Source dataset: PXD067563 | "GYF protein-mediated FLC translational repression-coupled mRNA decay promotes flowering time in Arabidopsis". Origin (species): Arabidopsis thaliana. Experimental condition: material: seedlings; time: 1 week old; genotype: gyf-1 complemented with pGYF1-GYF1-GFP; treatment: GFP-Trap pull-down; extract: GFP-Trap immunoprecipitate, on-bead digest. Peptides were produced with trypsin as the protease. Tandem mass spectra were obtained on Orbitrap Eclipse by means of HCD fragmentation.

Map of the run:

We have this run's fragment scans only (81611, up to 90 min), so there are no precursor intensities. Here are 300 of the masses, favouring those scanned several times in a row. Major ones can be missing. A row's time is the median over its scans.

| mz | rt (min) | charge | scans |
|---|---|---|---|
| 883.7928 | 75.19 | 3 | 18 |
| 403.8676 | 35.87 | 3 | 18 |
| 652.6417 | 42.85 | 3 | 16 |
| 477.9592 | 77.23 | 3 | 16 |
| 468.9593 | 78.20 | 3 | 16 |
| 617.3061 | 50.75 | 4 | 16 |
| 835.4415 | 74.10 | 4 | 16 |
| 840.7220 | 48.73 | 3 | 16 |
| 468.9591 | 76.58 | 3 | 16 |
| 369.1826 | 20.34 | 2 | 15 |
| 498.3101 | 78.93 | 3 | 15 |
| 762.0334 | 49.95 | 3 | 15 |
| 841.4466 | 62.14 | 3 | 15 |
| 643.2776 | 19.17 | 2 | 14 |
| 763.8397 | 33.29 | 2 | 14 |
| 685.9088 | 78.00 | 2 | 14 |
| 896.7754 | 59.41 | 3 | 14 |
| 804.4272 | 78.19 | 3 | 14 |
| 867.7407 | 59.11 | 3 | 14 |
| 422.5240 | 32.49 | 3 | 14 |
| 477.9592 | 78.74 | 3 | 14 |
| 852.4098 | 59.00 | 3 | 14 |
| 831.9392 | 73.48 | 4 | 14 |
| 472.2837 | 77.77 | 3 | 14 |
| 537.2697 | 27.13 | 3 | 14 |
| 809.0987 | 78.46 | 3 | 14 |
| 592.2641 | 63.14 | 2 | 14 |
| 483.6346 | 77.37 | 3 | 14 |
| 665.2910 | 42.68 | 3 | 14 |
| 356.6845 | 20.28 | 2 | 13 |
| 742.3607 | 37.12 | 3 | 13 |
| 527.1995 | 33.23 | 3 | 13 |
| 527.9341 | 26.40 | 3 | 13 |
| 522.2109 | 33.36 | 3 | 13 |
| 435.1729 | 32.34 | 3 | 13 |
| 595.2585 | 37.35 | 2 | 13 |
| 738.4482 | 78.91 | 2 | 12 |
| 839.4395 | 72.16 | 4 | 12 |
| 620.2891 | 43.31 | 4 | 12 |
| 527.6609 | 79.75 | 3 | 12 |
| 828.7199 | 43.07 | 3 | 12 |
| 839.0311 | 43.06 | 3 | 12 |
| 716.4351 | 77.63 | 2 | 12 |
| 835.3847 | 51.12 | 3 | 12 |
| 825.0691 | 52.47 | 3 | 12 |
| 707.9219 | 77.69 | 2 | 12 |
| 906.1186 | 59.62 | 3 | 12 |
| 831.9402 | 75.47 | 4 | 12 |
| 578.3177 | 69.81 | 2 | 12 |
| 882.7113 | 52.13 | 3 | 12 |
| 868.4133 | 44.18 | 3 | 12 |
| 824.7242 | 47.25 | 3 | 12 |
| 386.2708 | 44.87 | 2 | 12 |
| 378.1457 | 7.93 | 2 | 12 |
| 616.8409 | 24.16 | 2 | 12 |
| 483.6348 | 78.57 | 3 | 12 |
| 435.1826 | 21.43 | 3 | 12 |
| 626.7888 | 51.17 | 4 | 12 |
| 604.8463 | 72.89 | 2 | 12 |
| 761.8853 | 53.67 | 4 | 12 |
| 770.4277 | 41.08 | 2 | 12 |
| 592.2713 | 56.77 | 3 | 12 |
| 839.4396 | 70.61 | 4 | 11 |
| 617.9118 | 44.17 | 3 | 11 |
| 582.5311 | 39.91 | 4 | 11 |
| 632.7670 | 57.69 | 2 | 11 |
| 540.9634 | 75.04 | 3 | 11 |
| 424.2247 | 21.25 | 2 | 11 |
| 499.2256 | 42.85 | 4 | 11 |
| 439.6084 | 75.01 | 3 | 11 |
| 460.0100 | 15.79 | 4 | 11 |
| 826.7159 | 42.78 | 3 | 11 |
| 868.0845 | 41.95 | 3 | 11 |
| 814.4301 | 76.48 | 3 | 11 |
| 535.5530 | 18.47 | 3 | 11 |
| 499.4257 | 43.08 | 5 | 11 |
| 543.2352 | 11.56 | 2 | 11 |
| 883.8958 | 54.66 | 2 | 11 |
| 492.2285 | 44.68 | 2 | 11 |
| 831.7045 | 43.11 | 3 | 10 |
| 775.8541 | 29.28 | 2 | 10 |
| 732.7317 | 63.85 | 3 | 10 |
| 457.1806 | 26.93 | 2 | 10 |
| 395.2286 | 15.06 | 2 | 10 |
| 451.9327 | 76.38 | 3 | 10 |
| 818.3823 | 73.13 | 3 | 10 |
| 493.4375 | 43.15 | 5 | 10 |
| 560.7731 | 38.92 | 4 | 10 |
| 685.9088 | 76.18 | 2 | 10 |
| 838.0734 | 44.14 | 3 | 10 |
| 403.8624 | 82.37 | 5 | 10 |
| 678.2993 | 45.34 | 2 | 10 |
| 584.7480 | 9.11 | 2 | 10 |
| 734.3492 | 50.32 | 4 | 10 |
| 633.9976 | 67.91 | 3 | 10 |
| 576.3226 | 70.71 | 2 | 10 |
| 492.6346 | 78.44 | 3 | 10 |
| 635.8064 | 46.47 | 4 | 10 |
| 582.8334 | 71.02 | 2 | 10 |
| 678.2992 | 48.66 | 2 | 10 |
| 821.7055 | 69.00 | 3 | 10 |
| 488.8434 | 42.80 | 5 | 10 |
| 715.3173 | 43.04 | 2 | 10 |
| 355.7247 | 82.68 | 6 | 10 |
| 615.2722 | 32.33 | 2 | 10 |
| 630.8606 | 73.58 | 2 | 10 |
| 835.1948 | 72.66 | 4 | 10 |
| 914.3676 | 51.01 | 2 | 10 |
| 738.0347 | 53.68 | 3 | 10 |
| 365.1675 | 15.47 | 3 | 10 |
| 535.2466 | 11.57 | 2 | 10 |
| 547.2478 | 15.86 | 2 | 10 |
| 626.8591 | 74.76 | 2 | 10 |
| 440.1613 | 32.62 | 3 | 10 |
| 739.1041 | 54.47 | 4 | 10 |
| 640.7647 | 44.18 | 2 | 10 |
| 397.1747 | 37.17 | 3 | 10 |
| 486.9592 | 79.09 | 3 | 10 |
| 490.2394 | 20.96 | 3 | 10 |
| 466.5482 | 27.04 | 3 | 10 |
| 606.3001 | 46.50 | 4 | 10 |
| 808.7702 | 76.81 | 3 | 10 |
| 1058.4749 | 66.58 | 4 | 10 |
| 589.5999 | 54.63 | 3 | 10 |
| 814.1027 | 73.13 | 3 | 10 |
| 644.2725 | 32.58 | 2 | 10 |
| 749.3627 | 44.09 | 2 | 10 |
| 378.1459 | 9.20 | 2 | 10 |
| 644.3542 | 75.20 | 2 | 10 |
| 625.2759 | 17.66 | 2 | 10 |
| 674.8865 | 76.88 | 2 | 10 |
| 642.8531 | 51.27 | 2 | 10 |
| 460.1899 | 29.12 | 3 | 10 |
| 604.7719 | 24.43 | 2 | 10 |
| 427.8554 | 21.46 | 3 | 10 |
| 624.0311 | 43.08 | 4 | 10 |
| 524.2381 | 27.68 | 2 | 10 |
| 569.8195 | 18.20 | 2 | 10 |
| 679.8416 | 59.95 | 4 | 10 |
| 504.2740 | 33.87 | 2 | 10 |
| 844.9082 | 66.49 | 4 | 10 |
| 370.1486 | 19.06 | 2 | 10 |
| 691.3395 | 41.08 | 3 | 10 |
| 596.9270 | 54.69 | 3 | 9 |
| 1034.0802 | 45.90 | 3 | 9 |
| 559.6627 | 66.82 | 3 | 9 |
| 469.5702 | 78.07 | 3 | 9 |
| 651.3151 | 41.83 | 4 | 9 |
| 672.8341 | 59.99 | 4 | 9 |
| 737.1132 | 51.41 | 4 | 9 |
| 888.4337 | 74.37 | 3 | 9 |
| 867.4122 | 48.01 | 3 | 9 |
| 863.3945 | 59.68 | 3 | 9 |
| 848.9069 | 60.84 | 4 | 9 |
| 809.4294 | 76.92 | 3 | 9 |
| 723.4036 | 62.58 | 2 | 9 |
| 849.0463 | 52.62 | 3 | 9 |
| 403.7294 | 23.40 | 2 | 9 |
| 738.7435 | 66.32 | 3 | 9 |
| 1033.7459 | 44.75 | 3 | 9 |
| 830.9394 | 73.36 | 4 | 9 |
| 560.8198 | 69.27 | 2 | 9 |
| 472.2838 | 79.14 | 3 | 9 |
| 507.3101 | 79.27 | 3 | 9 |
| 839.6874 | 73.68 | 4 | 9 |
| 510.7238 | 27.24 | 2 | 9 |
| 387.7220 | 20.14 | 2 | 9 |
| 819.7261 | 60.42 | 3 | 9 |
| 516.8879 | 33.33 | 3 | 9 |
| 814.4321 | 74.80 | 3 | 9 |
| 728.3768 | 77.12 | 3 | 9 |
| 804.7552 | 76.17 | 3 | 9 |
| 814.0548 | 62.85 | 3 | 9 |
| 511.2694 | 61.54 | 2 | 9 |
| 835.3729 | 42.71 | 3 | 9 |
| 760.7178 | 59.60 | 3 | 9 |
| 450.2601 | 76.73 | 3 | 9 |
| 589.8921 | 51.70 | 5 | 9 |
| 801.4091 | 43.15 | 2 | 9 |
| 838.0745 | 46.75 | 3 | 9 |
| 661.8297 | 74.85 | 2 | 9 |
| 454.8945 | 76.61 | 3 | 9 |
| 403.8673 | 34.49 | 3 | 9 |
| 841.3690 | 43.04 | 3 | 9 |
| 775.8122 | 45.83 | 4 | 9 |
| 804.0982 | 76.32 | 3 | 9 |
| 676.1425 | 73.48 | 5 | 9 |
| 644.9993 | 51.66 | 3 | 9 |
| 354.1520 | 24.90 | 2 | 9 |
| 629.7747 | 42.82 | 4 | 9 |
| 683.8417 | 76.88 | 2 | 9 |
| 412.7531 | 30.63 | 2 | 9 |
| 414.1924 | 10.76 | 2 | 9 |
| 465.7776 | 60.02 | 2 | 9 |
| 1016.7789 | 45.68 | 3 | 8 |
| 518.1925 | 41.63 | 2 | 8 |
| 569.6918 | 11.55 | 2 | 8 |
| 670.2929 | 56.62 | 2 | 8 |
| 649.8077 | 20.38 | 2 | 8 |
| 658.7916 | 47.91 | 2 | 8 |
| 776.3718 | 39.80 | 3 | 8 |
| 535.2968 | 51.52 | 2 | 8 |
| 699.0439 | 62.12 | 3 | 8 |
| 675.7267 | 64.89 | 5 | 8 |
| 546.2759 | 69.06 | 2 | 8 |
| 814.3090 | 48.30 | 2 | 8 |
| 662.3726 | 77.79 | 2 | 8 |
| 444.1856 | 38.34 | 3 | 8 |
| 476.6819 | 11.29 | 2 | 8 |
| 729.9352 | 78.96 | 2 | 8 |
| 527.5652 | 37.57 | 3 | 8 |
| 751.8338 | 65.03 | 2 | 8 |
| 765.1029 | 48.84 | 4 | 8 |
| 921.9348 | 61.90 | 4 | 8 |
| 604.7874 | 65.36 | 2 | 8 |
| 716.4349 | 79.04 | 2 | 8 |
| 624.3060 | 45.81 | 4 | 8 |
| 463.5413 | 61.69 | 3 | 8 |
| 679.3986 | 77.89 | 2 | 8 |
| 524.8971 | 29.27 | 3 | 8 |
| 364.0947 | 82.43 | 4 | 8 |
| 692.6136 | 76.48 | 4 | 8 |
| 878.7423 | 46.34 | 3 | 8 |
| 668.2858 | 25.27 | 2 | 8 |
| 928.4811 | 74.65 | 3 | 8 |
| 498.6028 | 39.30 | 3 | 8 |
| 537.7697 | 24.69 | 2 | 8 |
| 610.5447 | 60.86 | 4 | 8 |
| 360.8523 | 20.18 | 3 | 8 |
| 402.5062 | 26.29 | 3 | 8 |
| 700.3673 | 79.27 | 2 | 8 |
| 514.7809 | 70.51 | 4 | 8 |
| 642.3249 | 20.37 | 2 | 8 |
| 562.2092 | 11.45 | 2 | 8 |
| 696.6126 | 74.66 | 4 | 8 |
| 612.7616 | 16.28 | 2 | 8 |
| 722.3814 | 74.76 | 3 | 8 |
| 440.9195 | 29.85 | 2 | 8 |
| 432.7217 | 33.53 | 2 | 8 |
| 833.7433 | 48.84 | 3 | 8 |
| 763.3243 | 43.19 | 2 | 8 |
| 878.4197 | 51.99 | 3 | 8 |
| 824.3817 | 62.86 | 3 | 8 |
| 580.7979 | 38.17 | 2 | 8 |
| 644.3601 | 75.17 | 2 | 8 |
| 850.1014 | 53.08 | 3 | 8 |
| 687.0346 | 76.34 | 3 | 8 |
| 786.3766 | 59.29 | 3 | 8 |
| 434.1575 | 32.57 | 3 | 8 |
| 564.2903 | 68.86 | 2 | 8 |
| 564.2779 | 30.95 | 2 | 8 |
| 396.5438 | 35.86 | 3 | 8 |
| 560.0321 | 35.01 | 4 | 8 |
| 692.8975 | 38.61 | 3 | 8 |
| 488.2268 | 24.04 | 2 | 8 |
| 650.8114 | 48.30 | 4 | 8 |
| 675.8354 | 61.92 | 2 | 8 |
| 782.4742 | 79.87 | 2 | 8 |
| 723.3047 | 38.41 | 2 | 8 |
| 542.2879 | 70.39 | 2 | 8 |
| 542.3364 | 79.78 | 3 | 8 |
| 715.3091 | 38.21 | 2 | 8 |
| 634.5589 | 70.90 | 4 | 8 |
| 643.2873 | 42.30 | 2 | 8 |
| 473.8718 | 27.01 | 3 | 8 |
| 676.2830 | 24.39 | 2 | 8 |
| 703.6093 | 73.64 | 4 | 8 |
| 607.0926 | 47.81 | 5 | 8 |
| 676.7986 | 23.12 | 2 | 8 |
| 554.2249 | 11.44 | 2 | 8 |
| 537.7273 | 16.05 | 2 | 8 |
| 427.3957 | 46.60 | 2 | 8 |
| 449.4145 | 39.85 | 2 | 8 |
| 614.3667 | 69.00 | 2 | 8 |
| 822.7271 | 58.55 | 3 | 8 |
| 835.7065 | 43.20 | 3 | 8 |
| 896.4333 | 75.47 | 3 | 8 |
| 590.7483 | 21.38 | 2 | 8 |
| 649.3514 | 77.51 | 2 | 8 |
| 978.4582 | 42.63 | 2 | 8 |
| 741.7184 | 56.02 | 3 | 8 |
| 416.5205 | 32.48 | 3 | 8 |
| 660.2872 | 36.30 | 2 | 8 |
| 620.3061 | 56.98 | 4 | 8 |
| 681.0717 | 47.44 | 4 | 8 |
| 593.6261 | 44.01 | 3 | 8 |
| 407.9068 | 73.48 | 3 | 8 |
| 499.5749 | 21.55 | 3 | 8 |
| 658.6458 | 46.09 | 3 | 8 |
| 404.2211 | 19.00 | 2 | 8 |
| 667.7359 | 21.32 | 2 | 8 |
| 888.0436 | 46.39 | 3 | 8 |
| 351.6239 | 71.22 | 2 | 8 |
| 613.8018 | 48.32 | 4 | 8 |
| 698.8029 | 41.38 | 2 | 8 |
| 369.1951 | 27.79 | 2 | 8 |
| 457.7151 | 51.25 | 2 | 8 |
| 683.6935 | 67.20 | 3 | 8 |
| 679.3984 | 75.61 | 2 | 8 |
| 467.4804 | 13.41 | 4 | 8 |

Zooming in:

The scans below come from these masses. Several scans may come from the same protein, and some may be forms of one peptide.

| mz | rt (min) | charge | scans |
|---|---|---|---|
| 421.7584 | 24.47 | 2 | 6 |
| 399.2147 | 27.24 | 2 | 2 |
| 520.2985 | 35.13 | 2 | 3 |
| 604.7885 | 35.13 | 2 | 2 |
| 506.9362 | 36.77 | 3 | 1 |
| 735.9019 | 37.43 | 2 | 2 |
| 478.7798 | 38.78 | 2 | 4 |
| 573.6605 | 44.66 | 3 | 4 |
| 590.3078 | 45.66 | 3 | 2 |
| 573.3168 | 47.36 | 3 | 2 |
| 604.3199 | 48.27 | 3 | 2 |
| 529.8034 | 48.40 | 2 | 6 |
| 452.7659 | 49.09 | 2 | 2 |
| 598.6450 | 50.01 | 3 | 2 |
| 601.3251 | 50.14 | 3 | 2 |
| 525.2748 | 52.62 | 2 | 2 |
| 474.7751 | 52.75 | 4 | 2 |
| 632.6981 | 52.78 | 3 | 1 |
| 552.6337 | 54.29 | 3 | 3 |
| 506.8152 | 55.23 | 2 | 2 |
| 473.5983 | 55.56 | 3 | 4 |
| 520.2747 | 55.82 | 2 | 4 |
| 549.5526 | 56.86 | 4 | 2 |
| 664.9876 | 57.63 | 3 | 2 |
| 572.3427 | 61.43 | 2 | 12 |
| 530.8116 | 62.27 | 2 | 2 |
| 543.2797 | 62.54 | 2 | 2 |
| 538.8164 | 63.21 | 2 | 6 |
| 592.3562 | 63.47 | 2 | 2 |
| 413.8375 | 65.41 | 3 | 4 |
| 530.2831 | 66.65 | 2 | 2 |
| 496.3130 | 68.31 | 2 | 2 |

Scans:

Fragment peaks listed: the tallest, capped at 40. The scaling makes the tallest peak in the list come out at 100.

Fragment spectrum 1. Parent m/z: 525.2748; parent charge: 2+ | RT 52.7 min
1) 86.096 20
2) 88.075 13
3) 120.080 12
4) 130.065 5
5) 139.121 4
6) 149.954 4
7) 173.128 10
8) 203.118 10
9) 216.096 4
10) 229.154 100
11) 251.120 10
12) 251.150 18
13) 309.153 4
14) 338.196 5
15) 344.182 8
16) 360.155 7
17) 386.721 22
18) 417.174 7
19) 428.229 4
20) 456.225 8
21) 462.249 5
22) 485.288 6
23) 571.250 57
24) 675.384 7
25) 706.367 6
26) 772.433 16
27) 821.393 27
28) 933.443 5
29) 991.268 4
Peak assignments: y2+ +PL (229.154), y3+ +D (344.182), b2+ +LH (251.150), b5+ +PGG (462.249), b7+ +PF (706.367), b8+ +D (821.393), internal PGGP (309.153), internal PFD (360.155), internal GPFD (417.174), internal PGGPF (456.225), internal PGGPFD (571.250), immonium L/I (86.096), immonium F (120.080)
Suggested sequence: LHPGGPFDPL [0.75]
Protein: Chlorophyll a-b binding protein CP26, chloroplastic (LHCB5, Q9XF89), if the peptide is right

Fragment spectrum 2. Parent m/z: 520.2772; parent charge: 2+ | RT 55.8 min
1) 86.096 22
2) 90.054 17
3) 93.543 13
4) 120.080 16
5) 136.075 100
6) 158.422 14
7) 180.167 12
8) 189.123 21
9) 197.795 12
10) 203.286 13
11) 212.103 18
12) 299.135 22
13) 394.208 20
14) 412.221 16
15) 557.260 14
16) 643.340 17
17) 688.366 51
Peak assignments: y1+ +A (90.054), y2+ +V (189.123), b4+ (412.221), b6+ +IY (688.366), b4-H2O+ (394.208), internal PN (212.103), internal PNS (299.135), immonium L/I (86.096), immonium Y (136.075)
Suggested sequence: LPNSIYYVA [0.99]
Protein: Uncharacterized protein (AXX17_At5g42130, A0A178UIR5)

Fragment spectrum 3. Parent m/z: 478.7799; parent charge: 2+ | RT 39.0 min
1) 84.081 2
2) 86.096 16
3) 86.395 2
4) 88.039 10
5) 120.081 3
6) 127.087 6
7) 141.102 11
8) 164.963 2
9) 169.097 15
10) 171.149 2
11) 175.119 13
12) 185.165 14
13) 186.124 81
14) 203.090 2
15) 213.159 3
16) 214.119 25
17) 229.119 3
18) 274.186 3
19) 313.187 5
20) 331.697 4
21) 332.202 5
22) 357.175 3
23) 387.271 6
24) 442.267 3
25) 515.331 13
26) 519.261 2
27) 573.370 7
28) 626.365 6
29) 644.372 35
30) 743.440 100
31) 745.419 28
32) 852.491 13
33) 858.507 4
Peak assignments: y1+ +R (175.119), y2+ +V (274.186), y3+ +L (387.271), y4+ +Q (515.331), y5+ +E (644.372), y6+ +V (743.440), b2+ +NV (214.119), b3+ +V (313.187), y5-H2O+ (626.365), a2+ (186.124), internal LV-CO (185.165), internal LV (213.159), internal VE (229.119), internal VEQ (357.175), immonium L/I (86.096)
Suggested sequence: NVVEQLVR [0.99]
Protein: Glycolate oxidase 1 (GLO1, Q9LRR9)

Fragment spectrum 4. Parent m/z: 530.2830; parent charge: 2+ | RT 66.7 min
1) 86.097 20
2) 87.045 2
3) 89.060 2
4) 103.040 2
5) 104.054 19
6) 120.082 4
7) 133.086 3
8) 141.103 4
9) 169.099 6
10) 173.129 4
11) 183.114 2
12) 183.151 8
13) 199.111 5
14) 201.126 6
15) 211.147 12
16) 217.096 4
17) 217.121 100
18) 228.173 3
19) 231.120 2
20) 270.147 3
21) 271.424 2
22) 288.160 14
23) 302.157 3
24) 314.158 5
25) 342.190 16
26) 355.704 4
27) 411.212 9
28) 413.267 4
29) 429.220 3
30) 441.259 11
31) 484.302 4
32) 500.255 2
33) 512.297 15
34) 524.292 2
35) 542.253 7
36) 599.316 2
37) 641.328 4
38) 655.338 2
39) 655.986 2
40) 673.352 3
Peak assignments: y2+ +PT (217.121), y3+ +A (288.160), b2+ +IS (201.126), b4+ +MP (429.220), b6+ +IM (673.352), y2-H2O+ (199.111), y3-H2O+ (270.147), b2-H2O+ (183.114), b3-H2O+ (314.158), b4-H2O+ (411.212), b6-H2O+ (655.338), a2+ (173.129), internal AP-CO (141.103), internal AP (169.099), internal PI-CO (183.151), internal PI (211.147), internal MV (231.120), internal MVA (302.157), internal MPI (342.190), internal PIMV (441.259), internal PIMVA (512.297), immonium L/I (86.097), immonium M (104.054)
Suggested sequence: ISMPIMVAPT [0.99]
Protein: Glycolate oxidase 1 (GLO1, Q9LRR9) (or a close relative)

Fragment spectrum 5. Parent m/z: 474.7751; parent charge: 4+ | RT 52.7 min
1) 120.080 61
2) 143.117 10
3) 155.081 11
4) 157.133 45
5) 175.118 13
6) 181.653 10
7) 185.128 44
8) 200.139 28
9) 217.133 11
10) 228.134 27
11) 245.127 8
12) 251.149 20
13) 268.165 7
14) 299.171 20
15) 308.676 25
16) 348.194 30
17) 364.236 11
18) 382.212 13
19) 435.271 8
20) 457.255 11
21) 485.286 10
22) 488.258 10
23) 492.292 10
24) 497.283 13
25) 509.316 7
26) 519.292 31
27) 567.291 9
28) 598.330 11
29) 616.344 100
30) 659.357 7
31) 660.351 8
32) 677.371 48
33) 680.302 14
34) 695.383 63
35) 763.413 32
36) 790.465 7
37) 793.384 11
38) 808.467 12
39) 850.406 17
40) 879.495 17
Peak assignments: y5+ (497.283), y6+ +T (598.330), y7+ +P (695.383), y7++ (348.194), y8+ +L (808.467), b2+ +LH (251.149), b3+ +L (364.236), b4+ +A (435.271), b5+ +G (492.292), b7+ +QG (677.371), b7-H2O+ (659.357), b7-NH3+ (660.351), internal QGI (299.171)
Suggested sequence: LHLAGQGINLALPTGVGHK [0.99]
Protein: Protein BONZAI 2 (BON2, Q5S1W2)

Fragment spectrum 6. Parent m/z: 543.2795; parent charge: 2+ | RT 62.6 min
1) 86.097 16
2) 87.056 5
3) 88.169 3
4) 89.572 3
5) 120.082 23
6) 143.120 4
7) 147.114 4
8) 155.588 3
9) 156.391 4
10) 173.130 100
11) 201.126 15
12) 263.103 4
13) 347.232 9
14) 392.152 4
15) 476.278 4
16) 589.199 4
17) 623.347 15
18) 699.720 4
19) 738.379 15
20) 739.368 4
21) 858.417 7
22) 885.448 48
Peak assignments: y1+ +K (147.114), y3+ +SI (347.232), y4+ +E (476.278), y5+ +F (623.347), y6+ +D (738.379), y7+ +F (885.448), b2+ +SI (201.126), a2+ (173.130), internal DFE (392.152), immonium L/I (86.097), immonium F (120.082)
Suggested sequence: SIFDFESIK [0.99]
Protein: Probable phosphoglucomutase, cytoplasmic 2 (At1g70730, Q9SGC1)

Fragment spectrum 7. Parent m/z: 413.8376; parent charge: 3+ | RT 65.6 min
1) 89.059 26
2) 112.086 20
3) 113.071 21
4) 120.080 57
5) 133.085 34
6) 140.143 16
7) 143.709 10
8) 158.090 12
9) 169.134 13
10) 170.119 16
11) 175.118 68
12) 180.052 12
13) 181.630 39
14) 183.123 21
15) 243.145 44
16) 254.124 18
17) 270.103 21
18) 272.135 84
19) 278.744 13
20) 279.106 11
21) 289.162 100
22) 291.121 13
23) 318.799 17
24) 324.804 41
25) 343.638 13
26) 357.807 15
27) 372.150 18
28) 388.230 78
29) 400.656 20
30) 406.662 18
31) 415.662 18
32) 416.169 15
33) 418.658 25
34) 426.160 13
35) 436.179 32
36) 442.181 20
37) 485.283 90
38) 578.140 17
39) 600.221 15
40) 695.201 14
Peak assignments: no ion series assigned
Suggested sequence: no peptide assigned

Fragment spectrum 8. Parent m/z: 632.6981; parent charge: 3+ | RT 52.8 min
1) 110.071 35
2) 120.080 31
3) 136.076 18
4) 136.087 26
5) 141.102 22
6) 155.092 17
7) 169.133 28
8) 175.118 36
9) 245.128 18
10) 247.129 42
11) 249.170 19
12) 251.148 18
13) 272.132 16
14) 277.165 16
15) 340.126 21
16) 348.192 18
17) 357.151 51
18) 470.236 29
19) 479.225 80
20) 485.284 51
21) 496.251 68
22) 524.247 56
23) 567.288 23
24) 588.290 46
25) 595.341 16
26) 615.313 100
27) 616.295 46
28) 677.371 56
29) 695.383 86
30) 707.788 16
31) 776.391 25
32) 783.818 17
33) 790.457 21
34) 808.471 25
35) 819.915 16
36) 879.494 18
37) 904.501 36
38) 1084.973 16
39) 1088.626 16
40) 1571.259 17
The same neutral mass as scan 5, at another charge and at about the same time. The peaks in common include that scan's b2+, b7+, y7+, y7++ and y8+.
Peak assignments: y7+ (695.383), y7++ (348.192), y8+ +L (808.471), y9+ +A (879.494), b2+ +LH (251.148), b7+ (677.371), b8+ +I (790.457), b9+ +N (904.501), b11+ +LA (1088.626), immonium H (110.071)
Suggested sequence: LHLAGQGINLALPTGVGHK [0.90]
Protein: Protein BONZAI 2 (BON2, Q5S1W2)

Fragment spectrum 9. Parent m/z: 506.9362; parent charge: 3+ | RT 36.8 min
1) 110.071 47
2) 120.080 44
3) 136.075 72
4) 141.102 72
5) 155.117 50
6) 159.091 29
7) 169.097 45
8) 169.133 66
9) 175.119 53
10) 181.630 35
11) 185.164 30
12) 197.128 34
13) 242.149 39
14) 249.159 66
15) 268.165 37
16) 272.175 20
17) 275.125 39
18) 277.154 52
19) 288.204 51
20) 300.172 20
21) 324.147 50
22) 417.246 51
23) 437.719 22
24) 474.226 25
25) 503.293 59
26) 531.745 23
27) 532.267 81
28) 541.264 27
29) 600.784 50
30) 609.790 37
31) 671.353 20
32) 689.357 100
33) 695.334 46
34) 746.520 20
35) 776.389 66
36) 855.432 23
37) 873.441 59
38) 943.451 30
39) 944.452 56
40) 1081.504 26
Peak assignments: y1+ +R (175.119), y2+ +L (288.204), y4+ +SQ (503.293), y6+ +GE (689.357), y7+ +S (776.389), y8+ +P (873.441), b2+ +IY (277.154), y6-H2O+ (671.353), y8-H2O+ (855.432), a2+ (249.159), immonium Y (136.075)
Suggested sequence: IYLQQPSGESQLR [0.99]
Protein: Classical AGP protein (At5g11680, Q9LYG2)

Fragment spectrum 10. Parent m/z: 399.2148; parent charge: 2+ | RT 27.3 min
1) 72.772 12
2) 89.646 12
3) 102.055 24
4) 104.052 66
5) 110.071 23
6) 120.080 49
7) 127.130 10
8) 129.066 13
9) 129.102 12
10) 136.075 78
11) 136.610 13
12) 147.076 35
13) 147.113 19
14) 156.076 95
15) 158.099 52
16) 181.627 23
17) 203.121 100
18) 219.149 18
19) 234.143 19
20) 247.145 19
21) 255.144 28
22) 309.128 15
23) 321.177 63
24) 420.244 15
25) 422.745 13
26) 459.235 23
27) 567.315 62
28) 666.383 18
Peak assignments: y1+ +K (147.113), y2+ +S (234.143), y3+ +S (321.177), y4+ +V (420.244), y5+ +F (567.315), y6+ +V (666.383), y1-H2O+ (129.102), b4-H2O+ (459.235), a2+ (203.121), internal VF-CO (219.149), internal VF (247.145), immonium M (104.052), immonium F (120.080)
Suggested sequence: MVFVSSK [0.99]
Protein: Classical AGP protein (At5g11680, Q9LYG2)

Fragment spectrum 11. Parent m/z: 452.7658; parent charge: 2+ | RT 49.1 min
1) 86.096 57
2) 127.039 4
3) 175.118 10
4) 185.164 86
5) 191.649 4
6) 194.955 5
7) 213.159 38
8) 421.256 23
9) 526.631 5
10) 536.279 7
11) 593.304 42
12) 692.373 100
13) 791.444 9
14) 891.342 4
Peak assignments: y1+ +R (175.118), y3+ +VF (421.256), y4+ +D (536.279), y5+ +G (593.304), y6+ +V (692.373), y7+ +V (791.444), b2+ +LV (213.159), a2+ (185.164), immonium L/I (86.096)
Suggested sequence: LVVGDVFR [0.99]
Protein: Transmembrane 9 superfamily member 11 (TMN11, Q9FYQ8) (or a close relative)

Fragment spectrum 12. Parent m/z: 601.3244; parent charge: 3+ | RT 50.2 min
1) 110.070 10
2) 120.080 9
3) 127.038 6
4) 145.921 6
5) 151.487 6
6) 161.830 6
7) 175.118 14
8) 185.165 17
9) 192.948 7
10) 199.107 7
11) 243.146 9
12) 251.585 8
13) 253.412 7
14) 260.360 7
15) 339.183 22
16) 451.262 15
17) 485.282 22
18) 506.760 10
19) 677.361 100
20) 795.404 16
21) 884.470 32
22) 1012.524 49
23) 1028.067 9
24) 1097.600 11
Peak assignments: y1+ +R (175.118), y3+ +IY (451.262), y5+ +PE (677.361), y5++ (339.183), y13++ (795.404), b8+ (884.470), b9+ +Q (1012.524), b9++ (506.760), a2+ (185.165)
Suggested sequence: VLTRPMADQLPEIYR [0.90]
Protein: Prohibitin-1, mitochondrial (PHB1, O49460)

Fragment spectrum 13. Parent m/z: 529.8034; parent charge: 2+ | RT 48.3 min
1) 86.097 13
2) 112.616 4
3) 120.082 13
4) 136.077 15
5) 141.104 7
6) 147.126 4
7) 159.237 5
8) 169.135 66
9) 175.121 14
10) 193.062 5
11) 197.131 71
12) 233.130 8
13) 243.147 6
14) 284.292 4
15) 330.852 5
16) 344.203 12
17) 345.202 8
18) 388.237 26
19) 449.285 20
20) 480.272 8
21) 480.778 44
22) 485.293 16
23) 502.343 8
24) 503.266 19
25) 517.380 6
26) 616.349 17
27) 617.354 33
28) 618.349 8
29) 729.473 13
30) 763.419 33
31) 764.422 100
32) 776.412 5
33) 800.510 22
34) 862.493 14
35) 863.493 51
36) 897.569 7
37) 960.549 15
Peak assignments: y1+ +R (175.121), y4+ +GGV (388.237), y5+ +D (503.266), y6+ +L (616.349), y7+ +F (763.419), y8+ +V (862.493), y9++ +P (480.272), b2+ +VP (197.131), a2+ (169.135), internal PVF (344.203), immonium L/I (86.097), immonium F (120.082)
Suggested sequence: VPVFLDGGVR [0.99]
Protein: a variant or close relative of Glycolate oxidase 1 (GLO1, Q9LRR9)

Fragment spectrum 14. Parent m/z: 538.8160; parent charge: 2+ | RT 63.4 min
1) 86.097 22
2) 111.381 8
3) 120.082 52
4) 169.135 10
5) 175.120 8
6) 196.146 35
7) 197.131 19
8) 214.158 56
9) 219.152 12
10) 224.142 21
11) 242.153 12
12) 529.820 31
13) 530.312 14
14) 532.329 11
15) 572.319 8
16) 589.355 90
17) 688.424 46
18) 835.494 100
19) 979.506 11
Peak assignments: y1+ +R (175.120), y4+ +PFL (532.329), y5+ +G (589.355), y6+ +V (688.424), y7+ +F (835.494), b2+ +QI (242.153), b2-H2O+ (224.142), a2+ (214.158), prec-H2O++ (529.820), prec-NH3++ (530.312), immonium L/I (86.097), immonium F (120.082)
Suggested sequence: QIFVGPFLR [0.99]
Protein: Polyadenylate-binding protein 4 (PAB4, O22173)

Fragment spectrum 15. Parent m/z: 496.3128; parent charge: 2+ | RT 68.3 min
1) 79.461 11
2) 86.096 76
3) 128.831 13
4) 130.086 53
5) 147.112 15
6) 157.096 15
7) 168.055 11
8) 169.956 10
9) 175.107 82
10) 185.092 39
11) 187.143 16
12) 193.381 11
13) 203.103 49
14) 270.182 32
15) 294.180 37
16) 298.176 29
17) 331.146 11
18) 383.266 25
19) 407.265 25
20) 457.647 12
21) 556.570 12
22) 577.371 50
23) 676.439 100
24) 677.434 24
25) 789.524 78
Peak assignments: y1+ +K (147.112), y2+ +F (294.180), y3+ +I (407.265), y5+ +GL (577.371), y6+ +V (676.439), y7+ +I (789.524), b2+ +TT (203.103), y1-NH3+ (130.086), b2-H2O+ (185.092), b3-H2O+ (298.176), a2+ (175.107), internal VG (157.096), internal IVG (270.182), internal IVGL (383.266), immonium L/I (86.096)
Suggested sequence: TTIVGLIFK [0.99]
Protein: Uridine kinase (AT9943_LOCUS12204, A0A7G2EPP1) (or a close relative)

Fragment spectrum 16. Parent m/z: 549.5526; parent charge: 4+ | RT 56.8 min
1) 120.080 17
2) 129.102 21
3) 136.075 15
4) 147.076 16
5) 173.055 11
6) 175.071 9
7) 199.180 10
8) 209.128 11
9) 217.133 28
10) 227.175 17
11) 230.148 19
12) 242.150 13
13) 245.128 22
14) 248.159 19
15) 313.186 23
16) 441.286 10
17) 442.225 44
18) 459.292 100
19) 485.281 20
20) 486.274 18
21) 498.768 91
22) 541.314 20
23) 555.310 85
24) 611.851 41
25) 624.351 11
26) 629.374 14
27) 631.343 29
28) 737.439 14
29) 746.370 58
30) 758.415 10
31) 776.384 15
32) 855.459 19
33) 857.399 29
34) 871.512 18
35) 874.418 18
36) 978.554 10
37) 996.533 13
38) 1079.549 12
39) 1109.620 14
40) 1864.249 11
Peak assignments: y4+ (459.292), y4++ (230.148), y6+ +GD (631.343), y7+ +D (746.370), y8+ +Q (874.418), y15++ (855.459), b2+ +PF (245.128), b4+ +LQ (486.274), b7++ +PYH (442.225), b8+ +L (996.533), b8++ (498.768), b9+ +I (1109.620), b9++ (555.310), b10++ +I (611.851), y1-H2O+ (129.102), y4-H2O+ (441.286), y8-NH3+ (857.399), a2+ (217.133), internal DG (173.055), internal LI-CO (199.180), internal LI (227.175), internal LQ (242.150), internal PSK (313.186), internal PYHLI (624.351), internal PYHLII (737.439), immonium F (120.080), immonium Y (136.075)
Suggested sequence: PFLQPYHLIIVQDGDPSKK [0.99]
Protein: UDP-arabinopyranose mutase 2 (RGP2, Q9LFW1)

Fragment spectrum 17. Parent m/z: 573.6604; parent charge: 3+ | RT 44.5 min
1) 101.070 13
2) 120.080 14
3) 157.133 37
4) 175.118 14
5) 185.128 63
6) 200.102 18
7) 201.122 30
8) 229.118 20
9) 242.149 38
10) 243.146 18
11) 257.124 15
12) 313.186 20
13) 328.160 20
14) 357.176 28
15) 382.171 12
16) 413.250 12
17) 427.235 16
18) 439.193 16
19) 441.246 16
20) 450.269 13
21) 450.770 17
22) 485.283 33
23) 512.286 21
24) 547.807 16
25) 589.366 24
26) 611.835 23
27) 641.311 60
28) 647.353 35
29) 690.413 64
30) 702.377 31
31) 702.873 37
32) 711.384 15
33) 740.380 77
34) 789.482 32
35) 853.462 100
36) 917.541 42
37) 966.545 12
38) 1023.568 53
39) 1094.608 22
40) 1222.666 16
Peak assignments: y1+ +R (175.118), y6+ (641.311), y7+ +V (740.380), y8+ +I (853.462), y8++ (427.235), y9+ +I (966.545), y10+ +G (1023.568), y10++ (512.286), y11+ +A (1094.608), y11++ (547.807), y13+ +GA (1222.666), y13++ (611.835), y14++ +A (647.353), y15++ +Q (711.384), b2+ +IA (185.128), y15-H2O++ (702.377), y15-NH3++ (702.873), a2+ (157.133), internal QA (200.102), internal IQ (242.149), internal QAG (257.124), internal AIQ (313.186), internal QAGA (328.160), immonium Q (101.070)
Suggested sequence: IAIQAGAAGIIVSNHGAR [0.99]
Protein: Glycolate oxidase 1 (GLO1, Q9LRR9) (or a close relative)
Likely also present: VEQVTSLLTR [z=2] - b2+ (229.118), b3+ (357.176), y5+ (589.366), y6+ (690.413), y7+ (789.482), y8+ (917.541)

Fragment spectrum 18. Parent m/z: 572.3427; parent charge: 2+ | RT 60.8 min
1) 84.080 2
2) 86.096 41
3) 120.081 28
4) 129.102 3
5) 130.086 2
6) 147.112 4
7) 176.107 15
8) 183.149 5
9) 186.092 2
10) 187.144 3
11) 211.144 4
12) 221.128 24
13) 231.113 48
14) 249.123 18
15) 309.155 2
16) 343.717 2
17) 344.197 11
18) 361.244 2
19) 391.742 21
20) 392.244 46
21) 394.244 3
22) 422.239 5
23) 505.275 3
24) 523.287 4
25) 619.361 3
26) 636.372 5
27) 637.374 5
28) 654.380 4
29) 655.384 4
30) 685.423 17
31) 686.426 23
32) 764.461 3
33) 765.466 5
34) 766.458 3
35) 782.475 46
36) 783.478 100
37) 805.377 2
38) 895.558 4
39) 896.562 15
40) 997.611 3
Peak assignments: y1+ +K (147.112), y3+ +TL (361.244), y6+ +PNL (685.423), y7+ +P (782.475), y7++ (391.742), y8+ +L (895.558), b2+ +FT (249.123), y1-H2O+ (129.102), y1-NH3+ (130.086), y7-H2O+ (764.461), b2-H2O+ (231.113), b3-H2O+ (344.197), a2+ (221.128), internal LP-CO (183.149), internal LP (211.144), internal PPN (309.155), internal LPPN (422.239), internal PPNLT (523.287), internal PPNLTL (636.372), immonium K-NH3 (84.080), immonium L/I (86.096), immonium F (120.081)
Suggested sequence: FTLPPNLTLK [0.99]
Protein: Glycolate oxidase 1 (GLO1, Q9LRR9) (or a close relative)

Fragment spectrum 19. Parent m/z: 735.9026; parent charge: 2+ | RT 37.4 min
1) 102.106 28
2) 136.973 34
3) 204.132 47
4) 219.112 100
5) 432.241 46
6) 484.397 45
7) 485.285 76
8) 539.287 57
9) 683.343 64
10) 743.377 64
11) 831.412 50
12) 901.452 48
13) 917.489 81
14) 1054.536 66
Peak assignments: y2+ +GK (204.132), y4+ +DL (432.241), y8+ (917.489), y9+ +H (1054.536), b2+ +AF (219.112), b6+ (683.343)
Suggested sequence: AFVVHELKDDLGK [0.99]
Protein: Superoxide dismutase [Cu-Zn] 2, chloroplastic (CSD2, O78310)

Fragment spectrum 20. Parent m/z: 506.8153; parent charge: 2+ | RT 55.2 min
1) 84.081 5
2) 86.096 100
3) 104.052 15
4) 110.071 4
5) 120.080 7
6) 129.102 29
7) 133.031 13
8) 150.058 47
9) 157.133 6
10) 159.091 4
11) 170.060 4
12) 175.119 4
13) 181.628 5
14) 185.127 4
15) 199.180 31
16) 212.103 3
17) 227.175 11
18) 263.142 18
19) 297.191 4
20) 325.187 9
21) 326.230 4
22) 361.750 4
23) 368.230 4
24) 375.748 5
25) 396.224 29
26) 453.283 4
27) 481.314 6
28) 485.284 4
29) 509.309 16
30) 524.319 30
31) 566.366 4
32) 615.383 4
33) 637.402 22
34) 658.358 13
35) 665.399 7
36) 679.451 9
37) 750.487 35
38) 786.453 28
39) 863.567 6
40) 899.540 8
Peak assignments: y1+ +M (150.058), y2+ +L (263.142), y7+ (658.358), y8+ +K (786.453), y9+ +L (899.540), b2+ +IL (227.175), b6+ (566.366), b7+ +L (679.451), b8+ +A (750.487), b8++ (375.748), b9+ +L (863.567), a2+ (199.180), internal LA-CO (157.133), internal LA (185.127), internal PGG (212.103), internal PGGL (325.187), internal PGGLA (396.224), internal PGGLAL (509.309), immonium K-NH3 (84.081), immonium L/I (86.096), immonium M (104.052)
Suggested sequence: ILKPGGLALM [0.99]
Protein: Methyltransferase type 11 domain-containing protein (At4g29590, A0A178UTX2)

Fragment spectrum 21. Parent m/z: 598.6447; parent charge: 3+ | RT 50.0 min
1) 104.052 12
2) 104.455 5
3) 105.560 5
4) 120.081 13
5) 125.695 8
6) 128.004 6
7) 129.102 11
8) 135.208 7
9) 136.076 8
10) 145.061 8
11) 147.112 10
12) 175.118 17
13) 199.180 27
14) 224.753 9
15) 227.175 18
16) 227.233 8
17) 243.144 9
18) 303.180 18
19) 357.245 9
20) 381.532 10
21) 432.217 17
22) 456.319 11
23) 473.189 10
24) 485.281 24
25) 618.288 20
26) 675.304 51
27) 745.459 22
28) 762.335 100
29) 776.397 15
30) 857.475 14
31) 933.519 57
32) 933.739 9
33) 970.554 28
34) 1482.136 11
Peak assignments: y1+ +R (175.118), y3+ +GA (303.180), y4+ +E (432.217), y6+ +GE (618.288), y7+ +G (675.304), y8+ +S (762.335), b7+ (745.459), b9+ +MG (933.519), internal SG (145.061), internal LL-CO (199.180), internal LL (227.175), immonium M (104.052), immonium Y (136.076)
Suggested sequence: KGLLYLGMGVSGGEEGAR [0.90]
Protein: 6-phosphogluconate dehydrogenase, decarboxylating 3, chloroplastic (PGD3, Q9FFR3) (or a close relative)

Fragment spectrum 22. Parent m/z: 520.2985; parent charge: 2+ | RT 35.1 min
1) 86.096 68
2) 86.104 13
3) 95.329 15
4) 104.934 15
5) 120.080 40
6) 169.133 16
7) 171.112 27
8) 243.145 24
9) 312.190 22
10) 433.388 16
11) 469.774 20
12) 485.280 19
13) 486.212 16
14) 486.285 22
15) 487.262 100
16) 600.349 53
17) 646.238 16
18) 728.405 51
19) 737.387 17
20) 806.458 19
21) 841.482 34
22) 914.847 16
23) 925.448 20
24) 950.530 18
Peak assignments: y5+ (487.262), y6+ +L (600.349), y7+ +Q (728.405), y8+ +L (841.482), y9++ +P (469.774), b3+ +TPL (312.190), a2+ (171.112), immonium L/I (86.096)
Suggested sequence: TPLQLPSGAR [0.99]
Protein: Metacaspase-1 (AMC1, Q7XJE6)

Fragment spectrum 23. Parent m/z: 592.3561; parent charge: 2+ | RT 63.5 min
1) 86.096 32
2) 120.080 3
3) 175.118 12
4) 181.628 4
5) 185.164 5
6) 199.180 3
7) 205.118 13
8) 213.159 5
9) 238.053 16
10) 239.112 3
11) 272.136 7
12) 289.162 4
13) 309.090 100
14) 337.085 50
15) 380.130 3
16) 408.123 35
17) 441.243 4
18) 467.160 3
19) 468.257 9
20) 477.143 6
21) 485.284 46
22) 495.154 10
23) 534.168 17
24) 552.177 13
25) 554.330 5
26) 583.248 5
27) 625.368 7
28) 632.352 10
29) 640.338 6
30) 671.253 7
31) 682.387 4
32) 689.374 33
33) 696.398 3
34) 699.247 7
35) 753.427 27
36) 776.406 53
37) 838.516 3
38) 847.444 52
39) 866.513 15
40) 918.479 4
Peak assignments: y2+ +VS (205.118), b6+ (554.330), b7+ +A (625.368), b8+ +A (696.398), b9+ +G (753.427), b10+ +I (866.513), a10+ (838.516), immonium L/I (86.096)
Suggested sequence: IAIQAGAAGIIVS [0.85]
Protein: Glycolate oxidase 1 (GLO1, Q9LRR9) (or a close relative)

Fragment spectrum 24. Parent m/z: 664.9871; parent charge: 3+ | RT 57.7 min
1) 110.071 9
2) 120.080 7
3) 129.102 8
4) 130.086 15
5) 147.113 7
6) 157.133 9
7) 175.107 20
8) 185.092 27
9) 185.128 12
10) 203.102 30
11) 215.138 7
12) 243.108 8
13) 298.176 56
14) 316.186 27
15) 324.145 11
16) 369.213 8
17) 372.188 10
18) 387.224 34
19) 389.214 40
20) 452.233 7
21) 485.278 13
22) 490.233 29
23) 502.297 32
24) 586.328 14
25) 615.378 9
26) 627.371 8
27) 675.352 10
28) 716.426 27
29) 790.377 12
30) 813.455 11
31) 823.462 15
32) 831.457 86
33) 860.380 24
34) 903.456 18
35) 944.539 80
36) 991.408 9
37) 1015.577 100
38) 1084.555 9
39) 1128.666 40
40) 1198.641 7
Peak assignments: y1+ +K (147.113), y4+ +PMD (490.233), y6+ +GK (675.352), y7+ +D (790.377), y8+ +I (903.456), y8++ (452.233), b2+ +HW (324.145), b7+ (860.380), y1-H2O+ (129.102), y1-NH3+ (130.086), immonium H (110.071), immonium F (120.080)
Suggested sequence: HWFFAGNMVIDGKPMDK [0.99]
Protein: Probable phosphoribosylformylglycinamidine synthase, chloroplastic/mitochondrial (At1g74260, Q9M8D3)
Likely also present: TTIAIDTILNQK [z=2] - b2+ (203.102), b3+ (316.186), b4+ (387.224), y3+ (389.214), y4+ (502.297), y5+ (615.378), y6+ (716.426), y7+ (831.457), y8+ (944.539), y9+ (1015.577), y10+ (1128.666)

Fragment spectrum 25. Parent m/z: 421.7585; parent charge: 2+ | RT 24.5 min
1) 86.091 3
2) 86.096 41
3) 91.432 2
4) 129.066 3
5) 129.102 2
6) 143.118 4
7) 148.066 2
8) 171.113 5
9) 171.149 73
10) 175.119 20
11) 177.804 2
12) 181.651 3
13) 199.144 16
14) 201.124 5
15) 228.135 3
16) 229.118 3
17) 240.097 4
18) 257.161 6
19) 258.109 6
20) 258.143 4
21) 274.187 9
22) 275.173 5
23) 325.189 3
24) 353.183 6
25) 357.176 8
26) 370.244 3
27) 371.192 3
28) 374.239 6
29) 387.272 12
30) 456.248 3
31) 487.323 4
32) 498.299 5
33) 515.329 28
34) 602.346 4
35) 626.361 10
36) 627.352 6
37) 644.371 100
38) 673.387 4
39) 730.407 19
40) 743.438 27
Against scan 3, the neutral mass is about 114.04 Da lighter. Recurring here: scan 3's y1+, y2+, y3+, y4+, y5+ and y6+. Moved by the same mass: scan 3's b3+ to 199.144 (b2+ here).
Peak assignments: y1+ +R (175.119), y2+ +V (274.187), y3+ +L (387.272), y4+ +Q (515.329), y5+ +E (644.371), y6+ +V (743.438), b2+ +VV (199.144), b4+ +EQ (456.248), y2-NH3+ (257.161), y3-NH3+ (370.244), y4-NH3+ (498.299), y5-H2O+ (626.361), y5-NH3+ (627.352), a2+ (171.149), internal VE-CO (201.124), internal VE (229.118), internal EQ-H2O (240.097), internal EQ (258.109), internal EQL-H2O (353.183), internal EQL (371.192), immonium L/I (86.096)
Suggested sequence: VVEQLVR [0.99]
Protein: Glycolate oxidase 1 (GLO1, Q9LRR9) (or a close relative)
Likely also present: LGADIVQK [z=2] - b2+ (171.113), y2+ (275.173), b4+ (357.176), y3+ (374.239), y4+ (487.323), y5+ (602.346), y6+ (673.387), y7+ (730.407)

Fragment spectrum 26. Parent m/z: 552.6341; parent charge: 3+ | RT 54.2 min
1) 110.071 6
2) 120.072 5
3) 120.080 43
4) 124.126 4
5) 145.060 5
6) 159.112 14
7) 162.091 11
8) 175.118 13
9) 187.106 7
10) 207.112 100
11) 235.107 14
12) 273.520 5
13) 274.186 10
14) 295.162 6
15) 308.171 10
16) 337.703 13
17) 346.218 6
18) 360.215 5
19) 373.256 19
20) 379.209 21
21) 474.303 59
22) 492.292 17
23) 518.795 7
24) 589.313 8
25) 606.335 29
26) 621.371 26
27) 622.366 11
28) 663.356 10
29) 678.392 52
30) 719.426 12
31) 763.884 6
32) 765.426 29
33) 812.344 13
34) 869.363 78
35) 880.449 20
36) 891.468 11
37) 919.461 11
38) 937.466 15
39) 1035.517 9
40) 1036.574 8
Peak assignments: y1+ +R (175.118), y2+ +V (274.186), y3+ +V (373.256), y4+ +T (474.303), y5+ +F (621.371), y6+ +G (678.392), y7+ +S (765.426), y8+ +D (880.449), y9+ +G (937.466), b3+ +GLH (308.171), b4+ +A (379.209), b5+ +I (492.292), b6+ +N (606.335), b7+ +L (719.426), b7++ (360.215), b9+ +GD (891.468), b11+ +SG (1035.517), y9-H2O+ (919.461), b6-NH3+ (589.313), b6-NH3++ (295.162), internal SG (145.060), immonium H (110.071), immonium F (120.080)
Suggested sequence: GLHAINLGDSGFTVVR [0.99]
Protein: Probable protein phosphatase 2C 80 (At5g66720, Q9LVQ8)

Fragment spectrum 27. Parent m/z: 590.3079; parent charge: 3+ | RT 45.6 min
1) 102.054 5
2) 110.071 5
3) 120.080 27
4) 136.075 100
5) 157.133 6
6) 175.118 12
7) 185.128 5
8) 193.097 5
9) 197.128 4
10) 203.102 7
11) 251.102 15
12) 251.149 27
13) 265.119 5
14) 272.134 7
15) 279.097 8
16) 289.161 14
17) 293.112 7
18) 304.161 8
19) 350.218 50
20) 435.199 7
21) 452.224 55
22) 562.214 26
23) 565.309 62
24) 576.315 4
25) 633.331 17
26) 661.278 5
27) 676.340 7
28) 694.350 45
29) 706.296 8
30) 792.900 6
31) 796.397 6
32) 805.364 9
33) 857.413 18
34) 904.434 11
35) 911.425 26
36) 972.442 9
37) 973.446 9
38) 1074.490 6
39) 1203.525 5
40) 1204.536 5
Peak assignments: y1+ +R (175.118), y2+ +E (304.161), y6+ (706.296), y7+ +V (805.364), y8+ +V (904.434), y14++ (792.900), b2+ +LA (185.128), a2+ (157.133), immonium E (102.054), immonium H (110.071)
Suggested sequence: LATTLDHIVVATDDER [0.90]
Protein: 3-deoxy-manno-octulosonate cytidylyltransferase, mitochondrial (KDSB, Q9C920)
Likely also present: IHVPEGYDYELYNR [z=3] - b2+ (251.149), y2+ (289.161), b3+ (350.218), y3+ (452.224), y4+ (565.309), b5+ (576.315), b6+ (633.331), y5+ (694.350), b7+ (796.397), y6+ (857.413), b8+ (911.425), y7+ (972.442), b9+ (1074.490), b10+ (1203.525)

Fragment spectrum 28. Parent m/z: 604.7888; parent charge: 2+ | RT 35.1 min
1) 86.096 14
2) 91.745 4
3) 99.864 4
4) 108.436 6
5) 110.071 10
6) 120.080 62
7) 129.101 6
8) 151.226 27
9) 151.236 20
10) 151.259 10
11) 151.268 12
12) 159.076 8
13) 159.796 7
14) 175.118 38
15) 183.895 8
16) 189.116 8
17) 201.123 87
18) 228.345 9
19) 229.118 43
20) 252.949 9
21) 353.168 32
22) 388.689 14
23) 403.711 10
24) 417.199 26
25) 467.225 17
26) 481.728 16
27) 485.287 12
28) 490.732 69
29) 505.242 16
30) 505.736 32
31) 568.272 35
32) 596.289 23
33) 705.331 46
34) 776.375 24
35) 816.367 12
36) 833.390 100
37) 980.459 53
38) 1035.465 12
Peak assignments: y1+ +R (175.118), y3+ +YE (467.225), y4+ +T (568.272), y5+ +H (705.331), y5++ (353.168), y6+ +A (776.375), y6++ (388.689), y7+ +G (833.390), y7++ (417.199), y8+ +F (980.459), y8++ (490.732), b2+ +DL (229.118), y7-NH3+ (816.367), y8-H2O++ (481.728), a2+ (201.123), immonium L/I (86.096), immonium H (110.071), immonium F (120.080)
Suggested sequence: DLFGAHTYER [0.99]
Protein: 6-phosphogluconate dehydrogenase, decarboxylating 3, chloroplastic (PGD3, Q9FFR3) (or a close relative)

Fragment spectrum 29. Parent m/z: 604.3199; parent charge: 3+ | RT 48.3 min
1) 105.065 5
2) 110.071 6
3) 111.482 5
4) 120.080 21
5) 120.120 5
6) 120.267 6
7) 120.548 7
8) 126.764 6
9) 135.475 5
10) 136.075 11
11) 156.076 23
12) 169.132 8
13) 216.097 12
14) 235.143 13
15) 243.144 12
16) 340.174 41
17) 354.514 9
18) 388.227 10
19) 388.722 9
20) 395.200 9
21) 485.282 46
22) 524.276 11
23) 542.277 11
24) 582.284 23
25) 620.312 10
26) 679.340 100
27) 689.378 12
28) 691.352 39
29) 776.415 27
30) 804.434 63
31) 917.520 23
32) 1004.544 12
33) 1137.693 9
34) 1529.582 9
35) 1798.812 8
Peak assignments: y1+ +H (156.076), y5+ (582.284), y6+ +P (679.340), y6++ (340.174), b7+ (620.312), b8+ +A (691.352), b9+ +I (804.434), b10+ +L (917.520), b11+ +S (1004.544), y7-H2O++ (395.200), internal SQ (216.097), immonium H (110.071)
Suggested sequence: GGGPTHLAILSQPPDTIH [0.90]
Protein: Phosphoenolpyruvate carboxylase 2 (PPC2, Q5GM68)

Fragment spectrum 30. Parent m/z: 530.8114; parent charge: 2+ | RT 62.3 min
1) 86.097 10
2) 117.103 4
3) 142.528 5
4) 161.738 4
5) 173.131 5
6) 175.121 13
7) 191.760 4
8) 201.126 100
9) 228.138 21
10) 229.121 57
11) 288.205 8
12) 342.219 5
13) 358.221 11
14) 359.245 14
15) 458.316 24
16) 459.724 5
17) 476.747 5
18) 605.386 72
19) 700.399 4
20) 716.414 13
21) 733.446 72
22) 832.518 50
Peak assignments: y1+ +R (175.121), y2+ +L (288.205), y3+ +A (359.245), y4+ +V (458.316), y5+ +F (605.386), y6+ +Q (733.446), y7+ +V (832.518), b2+ +DI (229.121), y3-NH3+ (342.219), y6-NH3+ (716.414), a2+ (201.126), internal VQ (228.138), immonium L/I (86.097)
Suggested sequence: DIVQFVALR [0.99]
Protein: Protein BONZAI 2 (BON2, Q5S1W2) (or a close relative)

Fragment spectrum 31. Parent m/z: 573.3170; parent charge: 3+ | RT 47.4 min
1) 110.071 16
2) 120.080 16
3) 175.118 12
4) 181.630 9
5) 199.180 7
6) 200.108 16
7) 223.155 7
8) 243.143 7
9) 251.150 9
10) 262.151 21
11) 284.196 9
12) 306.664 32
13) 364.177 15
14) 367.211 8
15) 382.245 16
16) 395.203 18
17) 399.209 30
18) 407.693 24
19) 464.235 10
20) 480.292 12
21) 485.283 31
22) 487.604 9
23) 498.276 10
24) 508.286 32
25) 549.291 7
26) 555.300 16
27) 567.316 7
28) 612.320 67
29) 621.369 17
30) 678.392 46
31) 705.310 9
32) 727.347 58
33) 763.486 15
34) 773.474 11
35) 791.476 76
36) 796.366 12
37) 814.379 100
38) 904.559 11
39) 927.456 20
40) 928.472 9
Peak assignments: y1+ +R (175.118), y2+ +S (262.151), y3+ +H (399.209), y3++ (200.108), y4+ +V (498.276), y5+ +G (555.300), y6+ +G (612.320), y6++ (306.664), y7+ +D (727.347), y7++ (364.177), y8+ +S (814.379), y8++ (407.693), y9+ +L (927.456), y9++ (464.235), y11++ +GL (549.291), y14+++ +HLI (487.604), b4+ (395.203), b5+ +L (508.286), b6+ +I (621.369), b7+ +G (678.392), b8+ +L (791.476), b9+ +L (904.559), y8-H2O+ (796.366), a4+ (367.211), a5+ (480.292), a8+ (763.486), prec-H2O+++ (567.316), internal HL-CO (223.155), internal HL (251.150), internal LIG (284.196), immonium H (110.071)
Suggested sequence: GTVHLIGLLSDGGVHSR [0.99]
Protein: Probable 2,3-bisphosphoglycerate-independent phosphoglycerate mutase 2 (PGM2, Q9M9K1)

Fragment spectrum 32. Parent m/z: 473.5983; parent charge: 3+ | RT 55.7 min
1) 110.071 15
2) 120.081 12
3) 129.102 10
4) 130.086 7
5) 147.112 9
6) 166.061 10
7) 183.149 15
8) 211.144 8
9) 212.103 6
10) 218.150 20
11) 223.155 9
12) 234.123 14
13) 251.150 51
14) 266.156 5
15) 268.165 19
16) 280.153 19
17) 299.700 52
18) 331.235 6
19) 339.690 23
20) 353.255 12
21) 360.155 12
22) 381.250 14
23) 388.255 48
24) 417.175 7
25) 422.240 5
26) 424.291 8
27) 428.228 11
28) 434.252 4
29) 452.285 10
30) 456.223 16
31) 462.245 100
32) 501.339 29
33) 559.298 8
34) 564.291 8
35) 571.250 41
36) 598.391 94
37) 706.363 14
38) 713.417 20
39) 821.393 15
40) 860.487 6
Peak assignments: y1+ +K (147.112), y2+ +A (218.150), y3+ +L (331.235), y4+ +G (388.255), y5+ +L (501.339), y6+ +P (598.391), y6++ (299.700), y7+ +D (713.417), y8+ +F (860.487), b2+ +LH (251.150), b5+ +PGG (462.245), b6+ +P (559.298), b6++ (280.153), b7+ +F (706.363), b8+ +D (821.393), y1-H2O+ (129.102), y1-NH3+ (130.086), a2+ (223.155), a5+ (434.252), internal PL-CO (183.149), internal PL (211.144), internal PGG (212.103), internal PLG (268.165), internal PFD (360.155), internal PLGL (381.250), internal GPFD (417.175), internal PLGLA (452.285), internal PGGPF (456.223), internal PGGPFD (571.250), immonium H (110.071), immonium F (120.081)
Suggested sequence: LHPGGPFDPLGLAK [0.99]
Protein: Chlorophyll a-b binding protein CP26, chloroplastic (LHCB5, Q9XF89)

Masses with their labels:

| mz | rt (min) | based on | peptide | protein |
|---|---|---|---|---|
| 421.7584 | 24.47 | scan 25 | VVEQLVR | GLO1 (or a close relative) |
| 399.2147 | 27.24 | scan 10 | MVFVSSK | Classical AGP protein (Q9LYG2) |
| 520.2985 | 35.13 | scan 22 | TPLQLPSGAR | AMC1 |
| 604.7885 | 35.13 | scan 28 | DLFGAHTYER | PGD3 (or a close relative) |
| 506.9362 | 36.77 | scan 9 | IYLQQPSGESQLR | Classical AGP protein (Q9LYG2) |
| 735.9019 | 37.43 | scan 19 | AFVVHELKDDLGK | CSD2 |
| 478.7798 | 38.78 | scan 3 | NVVEQLVR | GLO1 |
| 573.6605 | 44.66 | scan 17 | IAIQAGAAGIIVSNHGAR | GLO1 (or a close relative) |
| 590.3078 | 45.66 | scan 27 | LATTLDHIVVATDDER | KDSB |
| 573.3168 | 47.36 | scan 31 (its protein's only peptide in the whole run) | GTVHLIGLLSDGGVHSR | PGM2 (rests on one peptide) |
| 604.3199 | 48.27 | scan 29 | GGGPTHLAILSQPPDTIH | PPC2 |
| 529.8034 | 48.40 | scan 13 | VPVFLDGGVR | a variant or close relative of GLO1 |
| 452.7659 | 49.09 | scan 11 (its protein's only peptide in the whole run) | LVVGDVFR | TMN11 (or a close relative) (rests on one peptide) |
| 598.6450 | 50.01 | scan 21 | KGLLYLGMGVSGGEEGAR | PGD3 (or a close relative) |
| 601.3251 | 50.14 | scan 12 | VLTRPMADQLPEIYR | PHB1 |
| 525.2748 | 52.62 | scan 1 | LHPGGPFDPL (uncertain) | LHCB5, if the peptide is right |
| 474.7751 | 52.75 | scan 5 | LHLAGQGINLALPTGVGHK | BON2 |
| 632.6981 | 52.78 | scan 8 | LHLAGQGINLALPTGVGHK | BON2 |
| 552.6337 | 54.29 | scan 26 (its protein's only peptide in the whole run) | GLHAINLGDSGFTVVR | At5g66720 (rests on one peptide) |
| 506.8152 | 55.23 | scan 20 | ILKPGGLALM | Methyltransferase type 11 domain-containing protein (A0A178UTX2) |
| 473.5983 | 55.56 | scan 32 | LHPGGPFDPLGLAK | LHCB5 |
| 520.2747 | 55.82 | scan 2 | LPNSIYYVA | Uncharacterized protein (A0A178UIR5) |
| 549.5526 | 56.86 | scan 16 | PFLQPYHLIIVQDGDPSKK | RGP2 |
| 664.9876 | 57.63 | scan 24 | HWFFAGNMVIDGKPMDK | At1g74260 |
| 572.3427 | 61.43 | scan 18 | FTLPPNLTLK | GLO1 (or a close relative) |
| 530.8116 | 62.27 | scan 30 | DIVQFVALR | BON2 (or a close relative) |
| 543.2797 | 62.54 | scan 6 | SIFDFESIK | At1g70730 |
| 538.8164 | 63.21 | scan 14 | QIFVGPFLR | PAB4 |
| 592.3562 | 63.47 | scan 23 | IAIQAGAAGIIVS | GLO1 (or a close relative) |
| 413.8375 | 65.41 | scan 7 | unlabelled | - |
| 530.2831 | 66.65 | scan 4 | ISMPIMVAPT | GLO1 (or a close relative) |
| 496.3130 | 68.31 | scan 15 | TTIVGLIFK | Uridine kinase (A0A7G2EPP1) (or a close relative) |

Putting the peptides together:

- Scans 3, 4, 13, 17, 18, 23 and 25: 7 peptides of Glycolate oxidase 1 (GLO1, Q9LRR9) or of its close relatives.
- Scans 5, 8 and 30: 2 peptides of Protein BONZAI 2 (BON2, Q5S1W2). These scans cover residues 292-310 and 538-546 of its 586 residues. 1 of the peptides could also come from a close relative.
- Scans 9 and 10: 2 peptides of Classical AGP protein (At5g11680, Q9LYG2). These scans cover residues 56-62 and 184-196 of its 207 residues.
- Scans 21 and 28: 2 peptides of 6-phosphogluconate dehydrogenase, decarboxylating 3, chloroplastic (PGD3, Q9FFR3). These scans cover residues 124-141 and 459-468 of its 487 residues. Each could also come from a close relative.